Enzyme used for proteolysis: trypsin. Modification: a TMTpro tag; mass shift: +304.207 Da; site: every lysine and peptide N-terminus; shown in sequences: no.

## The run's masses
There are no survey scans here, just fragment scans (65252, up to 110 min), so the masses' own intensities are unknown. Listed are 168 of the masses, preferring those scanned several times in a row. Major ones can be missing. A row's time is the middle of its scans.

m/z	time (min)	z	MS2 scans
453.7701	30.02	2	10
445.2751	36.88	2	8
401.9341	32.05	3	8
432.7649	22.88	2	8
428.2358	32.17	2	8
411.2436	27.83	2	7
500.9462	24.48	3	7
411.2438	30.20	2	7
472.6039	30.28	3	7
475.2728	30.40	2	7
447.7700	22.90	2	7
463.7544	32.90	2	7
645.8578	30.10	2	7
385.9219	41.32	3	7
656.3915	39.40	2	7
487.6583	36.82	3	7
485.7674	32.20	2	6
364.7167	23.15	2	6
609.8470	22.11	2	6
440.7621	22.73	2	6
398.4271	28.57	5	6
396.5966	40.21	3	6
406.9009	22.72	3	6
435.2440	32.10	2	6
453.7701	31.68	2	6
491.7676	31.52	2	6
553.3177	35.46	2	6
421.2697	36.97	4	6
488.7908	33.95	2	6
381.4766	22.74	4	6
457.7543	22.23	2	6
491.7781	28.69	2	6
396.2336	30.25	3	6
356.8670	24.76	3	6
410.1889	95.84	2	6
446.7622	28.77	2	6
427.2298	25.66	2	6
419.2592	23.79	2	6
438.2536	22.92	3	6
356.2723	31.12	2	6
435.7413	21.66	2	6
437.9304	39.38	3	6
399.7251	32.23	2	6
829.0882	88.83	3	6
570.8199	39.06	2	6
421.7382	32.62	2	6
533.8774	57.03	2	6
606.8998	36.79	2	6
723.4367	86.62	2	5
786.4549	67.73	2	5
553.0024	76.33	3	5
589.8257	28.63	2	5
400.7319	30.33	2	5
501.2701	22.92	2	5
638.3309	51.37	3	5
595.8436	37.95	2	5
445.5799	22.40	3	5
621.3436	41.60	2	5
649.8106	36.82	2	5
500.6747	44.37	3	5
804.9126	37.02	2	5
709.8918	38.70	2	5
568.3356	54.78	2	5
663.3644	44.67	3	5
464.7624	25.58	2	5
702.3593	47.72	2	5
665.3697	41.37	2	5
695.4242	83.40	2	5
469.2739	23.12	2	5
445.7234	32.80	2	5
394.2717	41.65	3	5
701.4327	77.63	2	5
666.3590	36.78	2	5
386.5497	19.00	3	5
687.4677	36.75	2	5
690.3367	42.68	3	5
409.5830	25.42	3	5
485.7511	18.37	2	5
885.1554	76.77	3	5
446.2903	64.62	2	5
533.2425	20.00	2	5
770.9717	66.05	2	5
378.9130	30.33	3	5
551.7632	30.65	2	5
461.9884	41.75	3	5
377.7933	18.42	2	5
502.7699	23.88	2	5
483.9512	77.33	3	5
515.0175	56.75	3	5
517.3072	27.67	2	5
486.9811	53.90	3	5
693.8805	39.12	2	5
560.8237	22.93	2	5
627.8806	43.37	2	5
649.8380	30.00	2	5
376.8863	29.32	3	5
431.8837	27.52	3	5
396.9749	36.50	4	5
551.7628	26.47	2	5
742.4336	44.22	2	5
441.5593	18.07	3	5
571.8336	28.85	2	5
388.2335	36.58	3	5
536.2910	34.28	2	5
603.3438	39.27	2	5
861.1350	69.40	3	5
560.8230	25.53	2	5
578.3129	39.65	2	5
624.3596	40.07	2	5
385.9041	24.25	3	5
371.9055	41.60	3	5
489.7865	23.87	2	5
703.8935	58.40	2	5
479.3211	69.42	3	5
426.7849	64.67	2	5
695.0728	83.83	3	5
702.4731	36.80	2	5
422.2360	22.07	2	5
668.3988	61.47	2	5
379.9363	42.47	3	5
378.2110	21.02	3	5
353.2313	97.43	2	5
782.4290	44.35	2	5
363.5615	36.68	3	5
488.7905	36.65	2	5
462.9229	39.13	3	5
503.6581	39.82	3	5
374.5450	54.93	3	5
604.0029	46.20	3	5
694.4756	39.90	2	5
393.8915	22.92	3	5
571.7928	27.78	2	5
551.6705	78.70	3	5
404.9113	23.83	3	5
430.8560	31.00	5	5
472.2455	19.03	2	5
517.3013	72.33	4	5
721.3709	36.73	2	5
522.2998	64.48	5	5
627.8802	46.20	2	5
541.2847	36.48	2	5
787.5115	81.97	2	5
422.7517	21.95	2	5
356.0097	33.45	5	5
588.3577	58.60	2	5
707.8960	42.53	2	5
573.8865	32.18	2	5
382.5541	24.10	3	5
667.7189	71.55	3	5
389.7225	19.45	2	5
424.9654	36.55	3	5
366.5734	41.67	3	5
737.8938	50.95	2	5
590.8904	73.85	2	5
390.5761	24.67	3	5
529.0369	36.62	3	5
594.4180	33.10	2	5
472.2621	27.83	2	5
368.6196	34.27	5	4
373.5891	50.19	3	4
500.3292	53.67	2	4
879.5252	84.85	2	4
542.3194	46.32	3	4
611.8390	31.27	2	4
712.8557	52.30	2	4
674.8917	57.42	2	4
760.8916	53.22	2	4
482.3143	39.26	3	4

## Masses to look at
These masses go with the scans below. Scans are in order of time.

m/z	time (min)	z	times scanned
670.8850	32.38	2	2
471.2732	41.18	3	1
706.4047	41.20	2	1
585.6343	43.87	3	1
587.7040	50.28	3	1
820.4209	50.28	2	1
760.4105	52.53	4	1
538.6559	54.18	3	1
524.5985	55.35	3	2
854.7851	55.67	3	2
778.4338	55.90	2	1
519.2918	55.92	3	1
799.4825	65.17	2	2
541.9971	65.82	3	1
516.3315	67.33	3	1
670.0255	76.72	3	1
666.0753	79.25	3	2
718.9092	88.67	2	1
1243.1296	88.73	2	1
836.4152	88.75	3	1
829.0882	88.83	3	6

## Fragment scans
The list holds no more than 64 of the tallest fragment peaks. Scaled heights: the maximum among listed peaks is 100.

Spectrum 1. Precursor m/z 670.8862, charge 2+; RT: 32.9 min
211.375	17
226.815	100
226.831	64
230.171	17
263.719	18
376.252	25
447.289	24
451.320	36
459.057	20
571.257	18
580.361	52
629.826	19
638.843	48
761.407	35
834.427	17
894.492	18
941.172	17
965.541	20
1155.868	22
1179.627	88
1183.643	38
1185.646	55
Fragment ions:
451.32,y1
580.36,y2
894.49,y6
376.25,b1
447.29,b2
761.41,b6
Top hit: AAGADAEK [60%]

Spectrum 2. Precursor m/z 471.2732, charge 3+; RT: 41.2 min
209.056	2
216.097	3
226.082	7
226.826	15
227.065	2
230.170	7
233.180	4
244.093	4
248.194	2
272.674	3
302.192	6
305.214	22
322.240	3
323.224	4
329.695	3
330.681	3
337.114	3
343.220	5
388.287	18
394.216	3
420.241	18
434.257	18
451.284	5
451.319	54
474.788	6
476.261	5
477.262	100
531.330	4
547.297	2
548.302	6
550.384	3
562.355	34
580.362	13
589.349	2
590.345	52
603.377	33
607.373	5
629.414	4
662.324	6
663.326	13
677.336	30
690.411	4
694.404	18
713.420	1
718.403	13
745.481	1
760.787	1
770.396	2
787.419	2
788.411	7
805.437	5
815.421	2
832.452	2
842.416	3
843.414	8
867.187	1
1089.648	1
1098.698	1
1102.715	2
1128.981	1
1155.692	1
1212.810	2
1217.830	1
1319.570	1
Fragment ions:
451.32,y1
580.36,y2
694.40,y3
420.24,b1
477.26,b2
590.35,b3
718.40,b4
832.45,b5
805.44,y4-NH3
815.42,b5-NH3
562.36,a3
690.41,a4
216.10,NE-CO internal
226.08,NE-H2O internal
244.09,NE internal
305.21,whole tag
Top hit: DGLQNEK [99%]

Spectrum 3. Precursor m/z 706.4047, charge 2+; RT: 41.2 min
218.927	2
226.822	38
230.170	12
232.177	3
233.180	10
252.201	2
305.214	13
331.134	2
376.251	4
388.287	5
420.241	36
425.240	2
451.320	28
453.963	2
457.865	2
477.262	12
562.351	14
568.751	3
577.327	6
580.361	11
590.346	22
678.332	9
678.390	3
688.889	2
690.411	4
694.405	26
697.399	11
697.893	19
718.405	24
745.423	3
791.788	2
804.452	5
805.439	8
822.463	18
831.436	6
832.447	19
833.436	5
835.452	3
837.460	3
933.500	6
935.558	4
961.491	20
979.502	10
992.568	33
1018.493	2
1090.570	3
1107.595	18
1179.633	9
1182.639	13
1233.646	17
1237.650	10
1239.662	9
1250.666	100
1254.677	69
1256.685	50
Same neutral mass as scan 2, at another charge and at about the same time. The peaks in common include that scan's b1, b2, b3, b4, b5, y1, y2 and y3.
Fragment ions:
451.32,y1
580.36,y2
694.41,y3
822.46,y4
992.57,y6
420.24,b1
477.26,b2
590.35,b3
718.41,b4
832.45,b5
961.49,b6
804.45,y4-H2O
805.44,y4-NH3
562.35,a3
690.41,a4
933.50,a6
697.40,precursor-H2O^2+
697.89,precursor-NH3^2+
305.21,whole tag
Top hit: DGLQNEK [99%]

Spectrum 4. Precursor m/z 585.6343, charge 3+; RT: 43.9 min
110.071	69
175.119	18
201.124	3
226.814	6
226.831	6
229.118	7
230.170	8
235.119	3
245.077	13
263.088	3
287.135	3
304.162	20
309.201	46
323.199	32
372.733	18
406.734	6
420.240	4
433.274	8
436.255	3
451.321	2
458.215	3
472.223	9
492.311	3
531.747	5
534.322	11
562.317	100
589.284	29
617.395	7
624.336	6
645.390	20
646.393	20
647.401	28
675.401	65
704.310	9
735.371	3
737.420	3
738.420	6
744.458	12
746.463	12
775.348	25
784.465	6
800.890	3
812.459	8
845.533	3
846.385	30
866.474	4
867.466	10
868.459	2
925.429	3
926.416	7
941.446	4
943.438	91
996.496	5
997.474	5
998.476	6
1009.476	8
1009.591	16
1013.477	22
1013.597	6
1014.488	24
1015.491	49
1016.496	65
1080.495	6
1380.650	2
Fragment ions:
175.12,y1
589.28,y4
704.31,y5
775.35,y6
846.39,y7
943.44,y8
472.22,y8^2+
1080.50,y9
433.27,b2
562.32,b3
675.40,b4
812.46,b5
406.73,b5^2+
458.22,y3-NH3
925.43,y8-H2O
926.42,y8-NH3
531.75,y9-H2O^2+
534.32,a3
647.40,a4
784.47,a5
235.12,HP internal
110.07,immonium H
Top hit: AGEIHPAADNNWR [99%]

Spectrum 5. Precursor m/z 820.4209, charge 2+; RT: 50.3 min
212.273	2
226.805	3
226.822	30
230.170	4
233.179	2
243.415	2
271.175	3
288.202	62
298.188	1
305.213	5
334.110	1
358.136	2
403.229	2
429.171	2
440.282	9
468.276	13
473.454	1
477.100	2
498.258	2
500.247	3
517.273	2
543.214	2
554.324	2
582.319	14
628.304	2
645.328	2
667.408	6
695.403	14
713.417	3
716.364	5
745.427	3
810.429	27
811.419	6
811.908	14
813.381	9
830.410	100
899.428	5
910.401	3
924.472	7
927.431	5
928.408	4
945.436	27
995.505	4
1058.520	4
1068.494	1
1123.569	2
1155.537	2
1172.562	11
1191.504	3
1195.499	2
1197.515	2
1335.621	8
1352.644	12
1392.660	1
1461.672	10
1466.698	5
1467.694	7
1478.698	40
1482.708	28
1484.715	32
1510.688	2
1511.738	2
Fragment ions:
288.20,y2
403.23,y3
517.27,y4
645.33,y5
716.36,y6
830.41,y7
945.44,y8
1058.52,y9
1172.56,y10
468.28,b1
582.32,b2
695.40,b3
810.43,b4
924.47,b5
995.51,b6
1123.57,b7
1352.64,b9
271.18,y2-NH3
500.25,y4-NH3
628.30,y5-NH3
813.38,y7-NH3
927.43,y8-H2O
928.41,y8-NH3
1155.54,y10-NH3
1335.62,b9-NH3
440.28,a1
554.32,a2
667.41,a3
811.42,precursor-H2O^2+
811.91,precursor-NH3^2+
358.14,QND internal
429.17,N(deam)NAQ internal
305.21,whole tag
Top hit: YNLN(deam)NAQNDLR [99%]

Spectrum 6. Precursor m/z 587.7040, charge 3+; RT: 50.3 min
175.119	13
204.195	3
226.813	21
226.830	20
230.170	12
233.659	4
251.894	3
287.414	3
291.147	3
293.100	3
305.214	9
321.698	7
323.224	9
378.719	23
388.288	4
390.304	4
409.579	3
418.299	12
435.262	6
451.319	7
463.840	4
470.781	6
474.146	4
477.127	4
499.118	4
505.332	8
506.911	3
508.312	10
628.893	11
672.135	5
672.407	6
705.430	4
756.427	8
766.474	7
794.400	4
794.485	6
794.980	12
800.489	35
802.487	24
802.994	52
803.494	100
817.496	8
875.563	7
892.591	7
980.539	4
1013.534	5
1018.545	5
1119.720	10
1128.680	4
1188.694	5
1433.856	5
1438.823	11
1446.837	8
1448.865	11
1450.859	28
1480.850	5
Fragment ions:
175.12,y1
892.59,y5
1119.72,y7
628.89,y8^2+
672.41,y9^2+
418.30,b1
505.33,b2
321.70,b3^2+
756.43,b4
378.72,b4^2+
435.26,b5^2+
470.78,b6^2+
875.56,y5-NH3
390.30,a1
305.21,whole tag
Top hit: LSHNIATLKR [99%]

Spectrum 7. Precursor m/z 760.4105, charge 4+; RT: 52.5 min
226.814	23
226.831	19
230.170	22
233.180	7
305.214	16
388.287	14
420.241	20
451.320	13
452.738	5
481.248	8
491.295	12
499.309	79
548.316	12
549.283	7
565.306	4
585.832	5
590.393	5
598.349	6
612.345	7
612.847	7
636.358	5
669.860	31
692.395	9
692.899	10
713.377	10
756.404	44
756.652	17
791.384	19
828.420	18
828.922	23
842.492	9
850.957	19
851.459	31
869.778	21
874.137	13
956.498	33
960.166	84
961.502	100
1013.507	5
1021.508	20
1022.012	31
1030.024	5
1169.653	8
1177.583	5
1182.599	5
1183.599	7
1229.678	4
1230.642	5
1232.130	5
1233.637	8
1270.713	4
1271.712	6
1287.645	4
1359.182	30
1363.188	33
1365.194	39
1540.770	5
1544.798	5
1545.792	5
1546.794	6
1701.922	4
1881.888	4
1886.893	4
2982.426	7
Fragment ions:
451.32,y1
499.31,y5^2+
1169.65,y7
1270.71,y8
692.40,y9^2+
850.96,y12^2+
420.24,b1
549.28,b2
491.30,b3^2+
548.32,b4^2+
612.35,b5^2+
669.86,b6^2+
713.38,b7^2+
828.42,b9^2+
1021.51,b13^2+
590.39,y2-NH3
305.21,whole tag
612.85,b5^2+ iso1
692.90,y9^2+ iso1
828.92,b9^2+ iso1
851.46,y12^2+ iso1
1022.01,b13^2+ iso1
1271.71,y8 iso1
Top hit: DEKNQDSTELTGDINYRK [99%]

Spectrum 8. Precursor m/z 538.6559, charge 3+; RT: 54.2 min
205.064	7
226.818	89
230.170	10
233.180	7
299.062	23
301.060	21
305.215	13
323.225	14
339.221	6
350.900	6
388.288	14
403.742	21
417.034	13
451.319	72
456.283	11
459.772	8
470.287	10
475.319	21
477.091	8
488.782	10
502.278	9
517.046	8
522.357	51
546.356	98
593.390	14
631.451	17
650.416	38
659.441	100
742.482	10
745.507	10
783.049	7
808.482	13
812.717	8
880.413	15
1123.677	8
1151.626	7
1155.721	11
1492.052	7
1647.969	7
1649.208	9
Fragment ions:
451.32,y1
522.36,y2
593.39,y3
650.42,y4
808.48,y6
475.32,b2
546.36,b3
659.44,b4
742.48,b5-CH4SO
205.06,M(ox)G internal
305.22,whole tag
Top hit: GIAIM(ox)GTGAAK [99%]

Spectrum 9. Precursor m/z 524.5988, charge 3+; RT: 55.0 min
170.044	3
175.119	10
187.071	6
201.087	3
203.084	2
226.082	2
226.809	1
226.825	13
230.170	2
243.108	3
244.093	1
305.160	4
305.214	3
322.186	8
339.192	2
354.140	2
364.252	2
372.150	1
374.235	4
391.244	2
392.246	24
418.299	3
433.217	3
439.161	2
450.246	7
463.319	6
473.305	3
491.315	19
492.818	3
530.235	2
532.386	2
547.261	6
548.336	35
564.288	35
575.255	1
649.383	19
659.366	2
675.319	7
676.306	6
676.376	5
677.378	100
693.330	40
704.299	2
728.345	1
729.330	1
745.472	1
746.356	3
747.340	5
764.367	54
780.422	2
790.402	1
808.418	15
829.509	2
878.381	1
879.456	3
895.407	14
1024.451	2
Fragment ions:
175.12,y1
322.19,y2
450.25,y3
564.29,y4
693.33,y5
764.37,y6
895.41,y7
1024.45,y8
392.25,b1
491.32,b2
548.34,b3
677.38,b4
808.42,b5
879.46,b6
305.16,y2-NH3
433.22,y3-NH3
547.26,y4-NH3
675.32,y5-H2O
676.31,y5-NH3
746.36,y6-H2O
747.34,y6-NH3
878.38,y7-NH3
473.31,b2-H2O
659.37,b4-H2O
790.40,b5-H2O
364.25,a1
463.32,a2
649.38,a4
780.42,a5
187.07,GE internal
201.09,AE internal
203.08,MA internal
226.08,EN-H2O internal
243.11,NQ internal
244.09,EN internal
354.14,ENQ-H2O internal
372.15,ENQ internal
305.21,whole tag
Top hit: SVGEMAENQFR [99%]

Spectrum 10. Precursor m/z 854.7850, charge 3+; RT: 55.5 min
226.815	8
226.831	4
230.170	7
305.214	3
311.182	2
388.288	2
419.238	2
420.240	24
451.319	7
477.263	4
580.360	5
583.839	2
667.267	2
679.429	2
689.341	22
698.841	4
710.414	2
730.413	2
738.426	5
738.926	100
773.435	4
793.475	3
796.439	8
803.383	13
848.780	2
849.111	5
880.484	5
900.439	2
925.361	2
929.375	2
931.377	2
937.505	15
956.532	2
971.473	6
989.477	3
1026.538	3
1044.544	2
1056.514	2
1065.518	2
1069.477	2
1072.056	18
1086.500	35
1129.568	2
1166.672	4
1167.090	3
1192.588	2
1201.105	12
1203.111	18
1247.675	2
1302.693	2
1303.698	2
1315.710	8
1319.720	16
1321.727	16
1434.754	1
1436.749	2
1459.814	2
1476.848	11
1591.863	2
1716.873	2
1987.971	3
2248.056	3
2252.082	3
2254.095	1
Fragment ions:
451.32,y1
580.36,y2
679.43,y3
793.48,y4
956.53,y5
1166.67,y7
583.84,y7^2+
710.41,y9^2+
1476.85,y10
738.93,y10^2+
1591.86,y11
796.44,y11^2+
880.48,y13^2+
937.51,y14^2+
1072.06,y17^2+
420.24,b1
477.26,b2
689.34,b4
803.38,b5
900.44,b6
971.47,b7
1086.50,b8
698.84,b11^2+
1056.51,b17^2+
1459.81,y10-NH3
730.41,y10-NH3^2+
1069.48,b8-NH3
848.78,precursor-H2O^3+
849.11,precursor-NH3^3+
311.18,GPR internal
305.21,whole tag
Top hit: DGPDNPAN(deam)GPRPLYNVEK [99%]

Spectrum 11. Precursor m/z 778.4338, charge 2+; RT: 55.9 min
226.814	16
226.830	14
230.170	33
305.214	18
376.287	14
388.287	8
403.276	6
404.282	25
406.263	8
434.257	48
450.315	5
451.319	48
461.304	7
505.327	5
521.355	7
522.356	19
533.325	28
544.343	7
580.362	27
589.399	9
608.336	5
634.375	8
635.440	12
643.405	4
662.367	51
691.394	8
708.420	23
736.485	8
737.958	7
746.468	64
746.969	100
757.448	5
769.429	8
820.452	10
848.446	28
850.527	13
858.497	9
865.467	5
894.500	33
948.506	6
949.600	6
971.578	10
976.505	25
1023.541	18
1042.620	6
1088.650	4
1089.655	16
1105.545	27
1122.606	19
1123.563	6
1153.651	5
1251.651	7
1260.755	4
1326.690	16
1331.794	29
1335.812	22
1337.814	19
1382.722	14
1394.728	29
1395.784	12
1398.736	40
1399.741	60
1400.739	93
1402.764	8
Fragment ions:
451.32,y1
580.36,y2
708.42,y3
894.50,y4
1023.54,y5
1122.61,y6
434.26,b1
533.33,b2
662.37,b3
848.45,b4
976.51,b5
1105.55,b6
691.39,y3-NH3
406.26,a1
505.33,a2
634.38,a3
820.45,a4
948.51,a5
769.43,precursor-H2O^2+
305.21,whole tag
Top hit: EVEWQEK [99%]
Likely also present: VGM(ox)VNTLAK/2 at m/z 778.97, with b2 461.30, y2 522.36, b3 608.34, y3 635.44, y4 736.49, y5 850.53, y6 949.60, y8 1153.65

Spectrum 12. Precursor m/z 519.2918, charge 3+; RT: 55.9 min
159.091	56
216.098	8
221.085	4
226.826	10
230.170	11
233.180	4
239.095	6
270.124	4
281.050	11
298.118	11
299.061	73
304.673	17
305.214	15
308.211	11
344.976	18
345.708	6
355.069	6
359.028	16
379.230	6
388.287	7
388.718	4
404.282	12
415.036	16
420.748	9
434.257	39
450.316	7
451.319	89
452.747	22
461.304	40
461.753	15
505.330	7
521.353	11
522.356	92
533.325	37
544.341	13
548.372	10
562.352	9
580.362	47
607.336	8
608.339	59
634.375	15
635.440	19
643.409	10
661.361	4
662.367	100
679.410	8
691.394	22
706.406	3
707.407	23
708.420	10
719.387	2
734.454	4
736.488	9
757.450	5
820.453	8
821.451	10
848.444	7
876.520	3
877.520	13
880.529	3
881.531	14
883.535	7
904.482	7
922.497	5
Same neutral mass as scan 11, at another charge and at about the same time. Shared peaks include scan 11's b1, b2, b3, b4, y1, y2 and y3.
Fragment ions:
451.32,y1
580.36,y2
708.42,y3
434.26,b1
533.33,b2
662.37,b3
848.44,b4
562.35,y2-H2O
691.39,y3-NH3
345.71,y3-H2O^2+
505.33,a2
634.38,a3
820.45,a4
159.09,immonium W
305.21,whole tag
Top hit: EVEWQEK [98%]
Likely also present: VGM(ox)VNTLAK/3 at m/z 519.65, with b2 461.30, y2 522.36, b3 608.34, y3 635.44, b4 707.41, y4 736.49, b5 821.45, b6 922.50

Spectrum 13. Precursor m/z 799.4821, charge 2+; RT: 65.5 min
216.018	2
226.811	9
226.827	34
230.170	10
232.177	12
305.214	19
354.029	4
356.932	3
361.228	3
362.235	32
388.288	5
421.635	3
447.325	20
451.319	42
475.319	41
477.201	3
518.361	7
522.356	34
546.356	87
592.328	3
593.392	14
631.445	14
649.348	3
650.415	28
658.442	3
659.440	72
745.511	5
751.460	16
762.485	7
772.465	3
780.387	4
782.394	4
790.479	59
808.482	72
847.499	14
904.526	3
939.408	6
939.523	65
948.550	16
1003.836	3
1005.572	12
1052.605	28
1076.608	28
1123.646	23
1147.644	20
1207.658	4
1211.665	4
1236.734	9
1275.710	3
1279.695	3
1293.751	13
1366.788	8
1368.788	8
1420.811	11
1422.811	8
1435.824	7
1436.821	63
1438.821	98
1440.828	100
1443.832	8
Relative to scan 8, this peptide measures about 16.00 Da lighter. Recurring here: that scan's b2, b3, b4, y1, y2, y3, y4 and y6.
Fragment ions:
451.32,y1
522.36,y2
593.39,y3
650.42,y4
751.46,y5
808.48,y6
939.52,y7
1052.61,y8
1123.65,y9
1236.73,y10
362.24,b1
475.32,b2
546.36,b3
659.44,b4
790.48,b5
847.50,b6
948.55,b7
1005.57,b8
1076.61,b9
1147.64,b10
772.47,b5-H2O
447.33,a2
518.36,a3
631.45,a4
762.49,a5
305.21,whole tag
Top hit: GIAIMGTGAAK [99%]

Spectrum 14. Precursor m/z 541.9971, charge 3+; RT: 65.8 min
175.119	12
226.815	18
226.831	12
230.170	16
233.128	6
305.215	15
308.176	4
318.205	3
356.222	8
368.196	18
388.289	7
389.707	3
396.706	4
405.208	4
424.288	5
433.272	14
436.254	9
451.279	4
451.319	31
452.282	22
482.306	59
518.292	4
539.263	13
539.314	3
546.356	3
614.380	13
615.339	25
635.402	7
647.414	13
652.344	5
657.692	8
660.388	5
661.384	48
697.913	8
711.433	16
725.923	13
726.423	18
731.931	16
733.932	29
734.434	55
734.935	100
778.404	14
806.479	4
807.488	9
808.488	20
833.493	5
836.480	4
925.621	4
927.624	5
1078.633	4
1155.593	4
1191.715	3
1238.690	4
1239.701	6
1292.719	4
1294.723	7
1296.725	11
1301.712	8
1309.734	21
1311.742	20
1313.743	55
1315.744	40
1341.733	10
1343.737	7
Fragment ions:
175.12,y1
482.31,y5^2+
1078.63,y6
1191.72,y7
433.27,b1
546.36,b2
661.38,b3
647.41,y3-NH3
833.49,y4-NH3
305.22,whole tag
Top hit: QLDLWGKR [90%]

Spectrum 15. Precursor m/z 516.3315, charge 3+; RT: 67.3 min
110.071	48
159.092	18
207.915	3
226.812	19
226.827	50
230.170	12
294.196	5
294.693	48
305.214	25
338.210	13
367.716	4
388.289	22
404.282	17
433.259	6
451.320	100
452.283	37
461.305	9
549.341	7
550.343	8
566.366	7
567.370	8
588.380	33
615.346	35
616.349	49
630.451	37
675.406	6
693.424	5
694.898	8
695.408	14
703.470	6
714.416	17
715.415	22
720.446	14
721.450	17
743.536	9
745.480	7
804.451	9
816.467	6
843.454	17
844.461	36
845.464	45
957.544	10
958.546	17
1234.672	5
Fragment ions:
451.32,y1
588.38,y2
294.69,y2^2+
675.41,y3
338.21,y3^2+
804.45,y4
404.28,b1
630.45,b3
743.54,b4
110.07,immonium H
305.21,whole tag
Top hit: VLLLESHK [99%]

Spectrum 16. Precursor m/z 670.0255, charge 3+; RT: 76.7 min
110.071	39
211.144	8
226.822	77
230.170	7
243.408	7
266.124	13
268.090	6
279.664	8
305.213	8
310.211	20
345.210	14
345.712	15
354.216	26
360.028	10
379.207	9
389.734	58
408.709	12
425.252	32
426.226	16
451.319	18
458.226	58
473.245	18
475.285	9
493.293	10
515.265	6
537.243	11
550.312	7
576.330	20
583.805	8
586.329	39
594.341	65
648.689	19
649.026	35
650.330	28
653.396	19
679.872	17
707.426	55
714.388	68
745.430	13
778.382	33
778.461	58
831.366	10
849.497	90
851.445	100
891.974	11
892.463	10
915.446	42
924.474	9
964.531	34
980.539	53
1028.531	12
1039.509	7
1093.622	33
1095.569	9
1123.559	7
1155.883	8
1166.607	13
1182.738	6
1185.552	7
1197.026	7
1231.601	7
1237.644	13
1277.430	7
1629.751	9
Fragment ions:
537.24,y4
650.33,y5
778.38,y6
915.45,y7
458.23,y7^2+
1028.53,y8
493.29,b2
594.34,b3
707.43,b4
778.46,b5
849.50,b6
980.54,b7
1093.62,b8
679.87,b10^2+
473.25,y4-CH4SO
586.33,y5-CH4SO
714.39,y6-CH4SO
851.45,y7-CH4SO
426.23,y7-CH4SO^2+
964.53,y8-CH4SO
1095.57,y9-CH4SO
1166.61,y10-CH4SO
1237.64,y11-CH4SO
475.29,b2-H2O
576.33,b3-H2O
648.69,precursor-CH4SO^3+
266.12,HQ internal
379.21,IHQ internal
110.07,immonium H
305.21,whole tag
649.03,precursor-CH4SO^3+ iso1
Top hit: STTLAAMIHQINM(ox)TR [99%]

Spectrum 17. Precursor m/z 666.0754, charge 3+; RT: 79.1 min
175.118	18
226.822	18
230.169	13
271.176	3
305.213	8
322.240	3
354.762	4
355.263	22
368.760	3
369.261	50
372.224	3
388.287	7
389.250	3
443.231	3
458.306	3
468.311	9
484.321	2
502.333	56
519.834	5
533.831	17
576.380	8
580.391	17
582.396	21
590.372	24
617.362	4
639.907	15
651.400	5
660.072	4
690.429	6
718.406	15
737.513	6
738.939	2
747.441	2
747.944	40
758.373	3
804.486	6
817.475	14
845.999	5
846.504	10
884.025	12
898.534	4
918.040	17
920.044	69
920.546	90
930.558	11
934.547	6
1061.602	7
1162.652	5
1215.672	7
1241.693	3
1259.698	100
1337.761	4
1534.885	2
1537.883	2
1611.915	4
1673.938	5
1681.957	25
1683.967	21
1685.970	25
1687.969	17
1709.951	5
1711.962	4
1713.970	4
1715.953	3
Fragment ions:
175.12,y1
389.25,y3
502.33,y4
617.36,y5
718.41,y6
817.48,y7
930.56,y8
1061.60,y9
1162.65,y10
1259.70,y11
737.51,b1
369.26,b1^2+
468.31,b3^2+
533.83,b4^2+
590.37,b5^2+
639.91,b6^2+
690.43,b7^2+
747.94,b8^2+
804.49,b9^2+
271.18,y2-NH3
372.22,y3-NH3
484.32,y4-H2O
1241.69,y11-H2O
738.94,b8-H2O^2+
846.00,b10-H2O^2+
846.50,b10-NH3^2+
660.07,precursor-H2O^3+
443.23,PTML internal
305.21,whole tag
Top hit: KPTMLVTDLTLR [99%]

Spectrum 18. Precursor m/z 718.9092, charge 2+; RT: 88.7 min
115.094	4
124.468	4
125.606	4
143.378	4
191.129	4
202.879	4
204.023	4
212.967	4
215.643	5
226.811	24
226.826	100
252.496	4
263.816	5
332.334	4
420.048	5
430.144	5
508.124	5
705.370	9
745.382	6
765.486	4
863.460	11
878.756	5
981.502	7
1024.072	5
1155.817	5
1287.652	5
Fragment ions: none made
Top hit: no confident match

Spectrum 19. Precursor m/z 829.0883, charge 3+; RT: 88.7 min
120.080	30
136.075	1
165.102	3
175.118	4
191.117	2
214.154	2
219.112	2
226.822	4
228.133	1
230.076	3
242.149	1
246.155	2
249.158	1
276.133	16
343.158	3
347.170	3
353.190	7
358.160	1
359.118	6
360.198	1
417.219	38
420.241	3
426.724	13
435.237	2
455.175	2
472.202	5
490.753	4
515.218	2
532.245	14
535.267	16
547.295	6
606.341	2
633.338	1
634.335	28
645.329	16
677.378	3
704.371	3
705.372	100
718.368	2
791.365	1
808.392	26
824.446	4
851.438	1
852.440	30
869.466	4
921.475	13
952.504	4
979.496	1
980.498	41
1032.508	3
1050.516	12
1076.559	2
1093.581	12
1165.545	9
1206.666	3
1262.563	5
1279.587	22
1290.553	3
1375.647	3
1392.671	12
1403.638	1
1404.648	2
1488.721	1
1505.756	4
Fragment ions:
175.12,y1
246.16,y2
360.20,y3
417.22,y4
532.25,y5
645.33,y6
808.39,y7
921.48,y8
1050.52,y9
1165.55,y10
1279.59,y11
1392.67,y12
1505.76,y13
420.24,b1
535.27,b2
634.34,b3
705.37,b4
852.44,b5
980.50,b6
1093.58,b7
1206.67,b8
515.22,y5-NH3
791.37,y7-NH3
1032.51,y9-H2O
1262.56,y11-NH3
1375.65,y12-NH3
1488.72,y13-NH3
1076.56,b7-NH3
606.34,a3
677.38,a4
824.45,a5
952.50,a6
191.12,AF-CO internal
214.15,QI-CO internal
219.11,AF internal
228.13,IN internal
230.08,ND internal
242.15,QI internal
276.13,FQ internal
343.16,IND internal
347.17,AFQ internal
358.16,DEL internal
359.12,NDE internal
472.20,INDE internal
120.08,immonium F
136.08,immonium Y
Top hit: DDVAFQIINDELYLDGNAR [99%]

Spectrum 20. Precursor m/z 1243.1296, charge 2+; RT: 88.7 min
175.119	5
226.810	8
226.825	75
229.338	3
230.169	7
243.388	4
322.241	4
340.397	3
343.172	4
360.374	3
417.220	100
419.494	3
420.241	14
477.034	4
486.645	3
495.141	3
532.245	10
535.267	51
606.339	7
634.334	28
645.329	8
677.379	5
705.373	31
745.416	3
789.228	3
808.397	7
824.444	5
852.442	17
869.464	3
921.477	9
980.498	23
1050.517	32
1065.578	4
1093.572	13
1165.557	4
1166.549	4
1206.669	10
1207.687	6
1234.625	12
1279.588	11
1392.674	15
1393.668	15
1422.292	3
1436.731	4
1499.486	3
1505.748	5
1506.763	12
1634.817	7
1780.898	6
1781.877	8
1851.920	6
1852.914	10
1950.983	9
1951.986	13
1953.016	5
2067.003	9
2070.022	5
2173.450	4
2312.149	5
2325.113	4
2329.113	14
Same neutral mass as scan 19, in a different charge state and at about the same time. The peaks in common include that scan's y6, y7, y8, y9, y10, y11, y12 and y13.
Fragment ions:
175.12,y1
417.22,y4
532.25,y5
645.33,y6
808.40,y7
921.48,y8
1050.52,y9
1165.56,y10
1279.59,y11
1392.67,y12
1505.75,y13
1780.90,y15
1851.92,y16
1950.98,y17
420.24,b1
535.27,b2
634.33,b3
705.37,b4
852.44,b5
980.50,b6
1093.57,b7
1206.67,b8
343.17,y3-NH3
606.34,a3
677.38,a4
824.44,a5
1234.63,precursor-NH3^2+
1393.67,y12 iso1
1852.91,y16 iso1
1951.99,y17 iso1
Top hit: DDVAFQIINDELYLDGNAR [99%]

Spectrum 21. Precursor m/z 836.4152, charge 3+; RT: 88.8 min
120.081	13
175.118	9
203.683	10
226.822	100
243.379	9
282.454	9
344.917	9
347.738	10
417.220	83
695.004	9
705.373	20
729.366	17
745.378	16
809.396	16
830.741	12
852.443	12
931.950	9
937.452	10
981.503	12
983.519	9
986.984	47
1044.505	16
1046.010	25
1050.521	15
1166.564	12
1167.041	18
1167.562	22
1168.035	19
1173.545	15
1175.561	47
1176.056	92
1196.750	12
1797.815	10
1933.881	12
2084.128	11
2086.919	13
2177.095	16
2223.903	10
Fragment ions:
175.12,y1
417.22,y4
1050.52,y9
937.45,y16^2+
986.98,y17^2+
1044.51,y18^2+
705.37,b4
852.44,b5
830.74,precursor-NH3^3+
120.08,immonium F
Top hit: DDVAFQIINDELYLDGNAR with a sodium ion in place of a proton (+21.982 Da); the site is not settled [40%]

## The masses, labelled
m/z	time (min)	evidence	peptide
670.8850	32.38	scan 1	AAGADAEK (uncertain)
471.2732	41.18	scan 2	DGLQNEK
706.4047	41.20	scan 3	DGLQNEK
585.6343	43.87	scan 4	AGEIHPAADNNWR
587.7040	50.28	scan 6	LSHNIATLKR
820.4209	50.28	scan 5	YNLN(deam)NAQNDLR
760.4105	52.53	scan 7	DEKNQDSTELTGDINYRK
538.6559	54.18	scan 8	GIAIM(ox)GTGAAK
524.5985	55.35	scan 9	SVGEMAENQFR
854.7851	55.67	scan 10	DGPDNPAN(deam)GPRPLYNVEK
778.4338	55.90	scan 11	EVEWQEK
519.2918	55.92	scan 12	EVEWQEK
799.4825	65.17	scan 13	GIAIMGTGAAK
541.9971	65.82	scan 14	QLDLWGKR
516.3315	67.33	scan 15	VLLLESHK
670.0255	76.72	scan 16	STTLAAMIHQINM(ox)TR
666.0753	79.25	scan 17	KPTMLVTDLTLR
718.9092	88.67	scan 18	not assigned
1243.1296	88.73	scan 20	DDVAFQIINDELYLDGNAR
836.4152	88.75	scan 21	DDVAFQIINDELYLDGNAR and a sodium ion in place of a proton (+21.982 Da), position not fixed by the fragments (only a guess)
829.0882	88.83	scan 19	DDVAFQIINDELYLDGNAR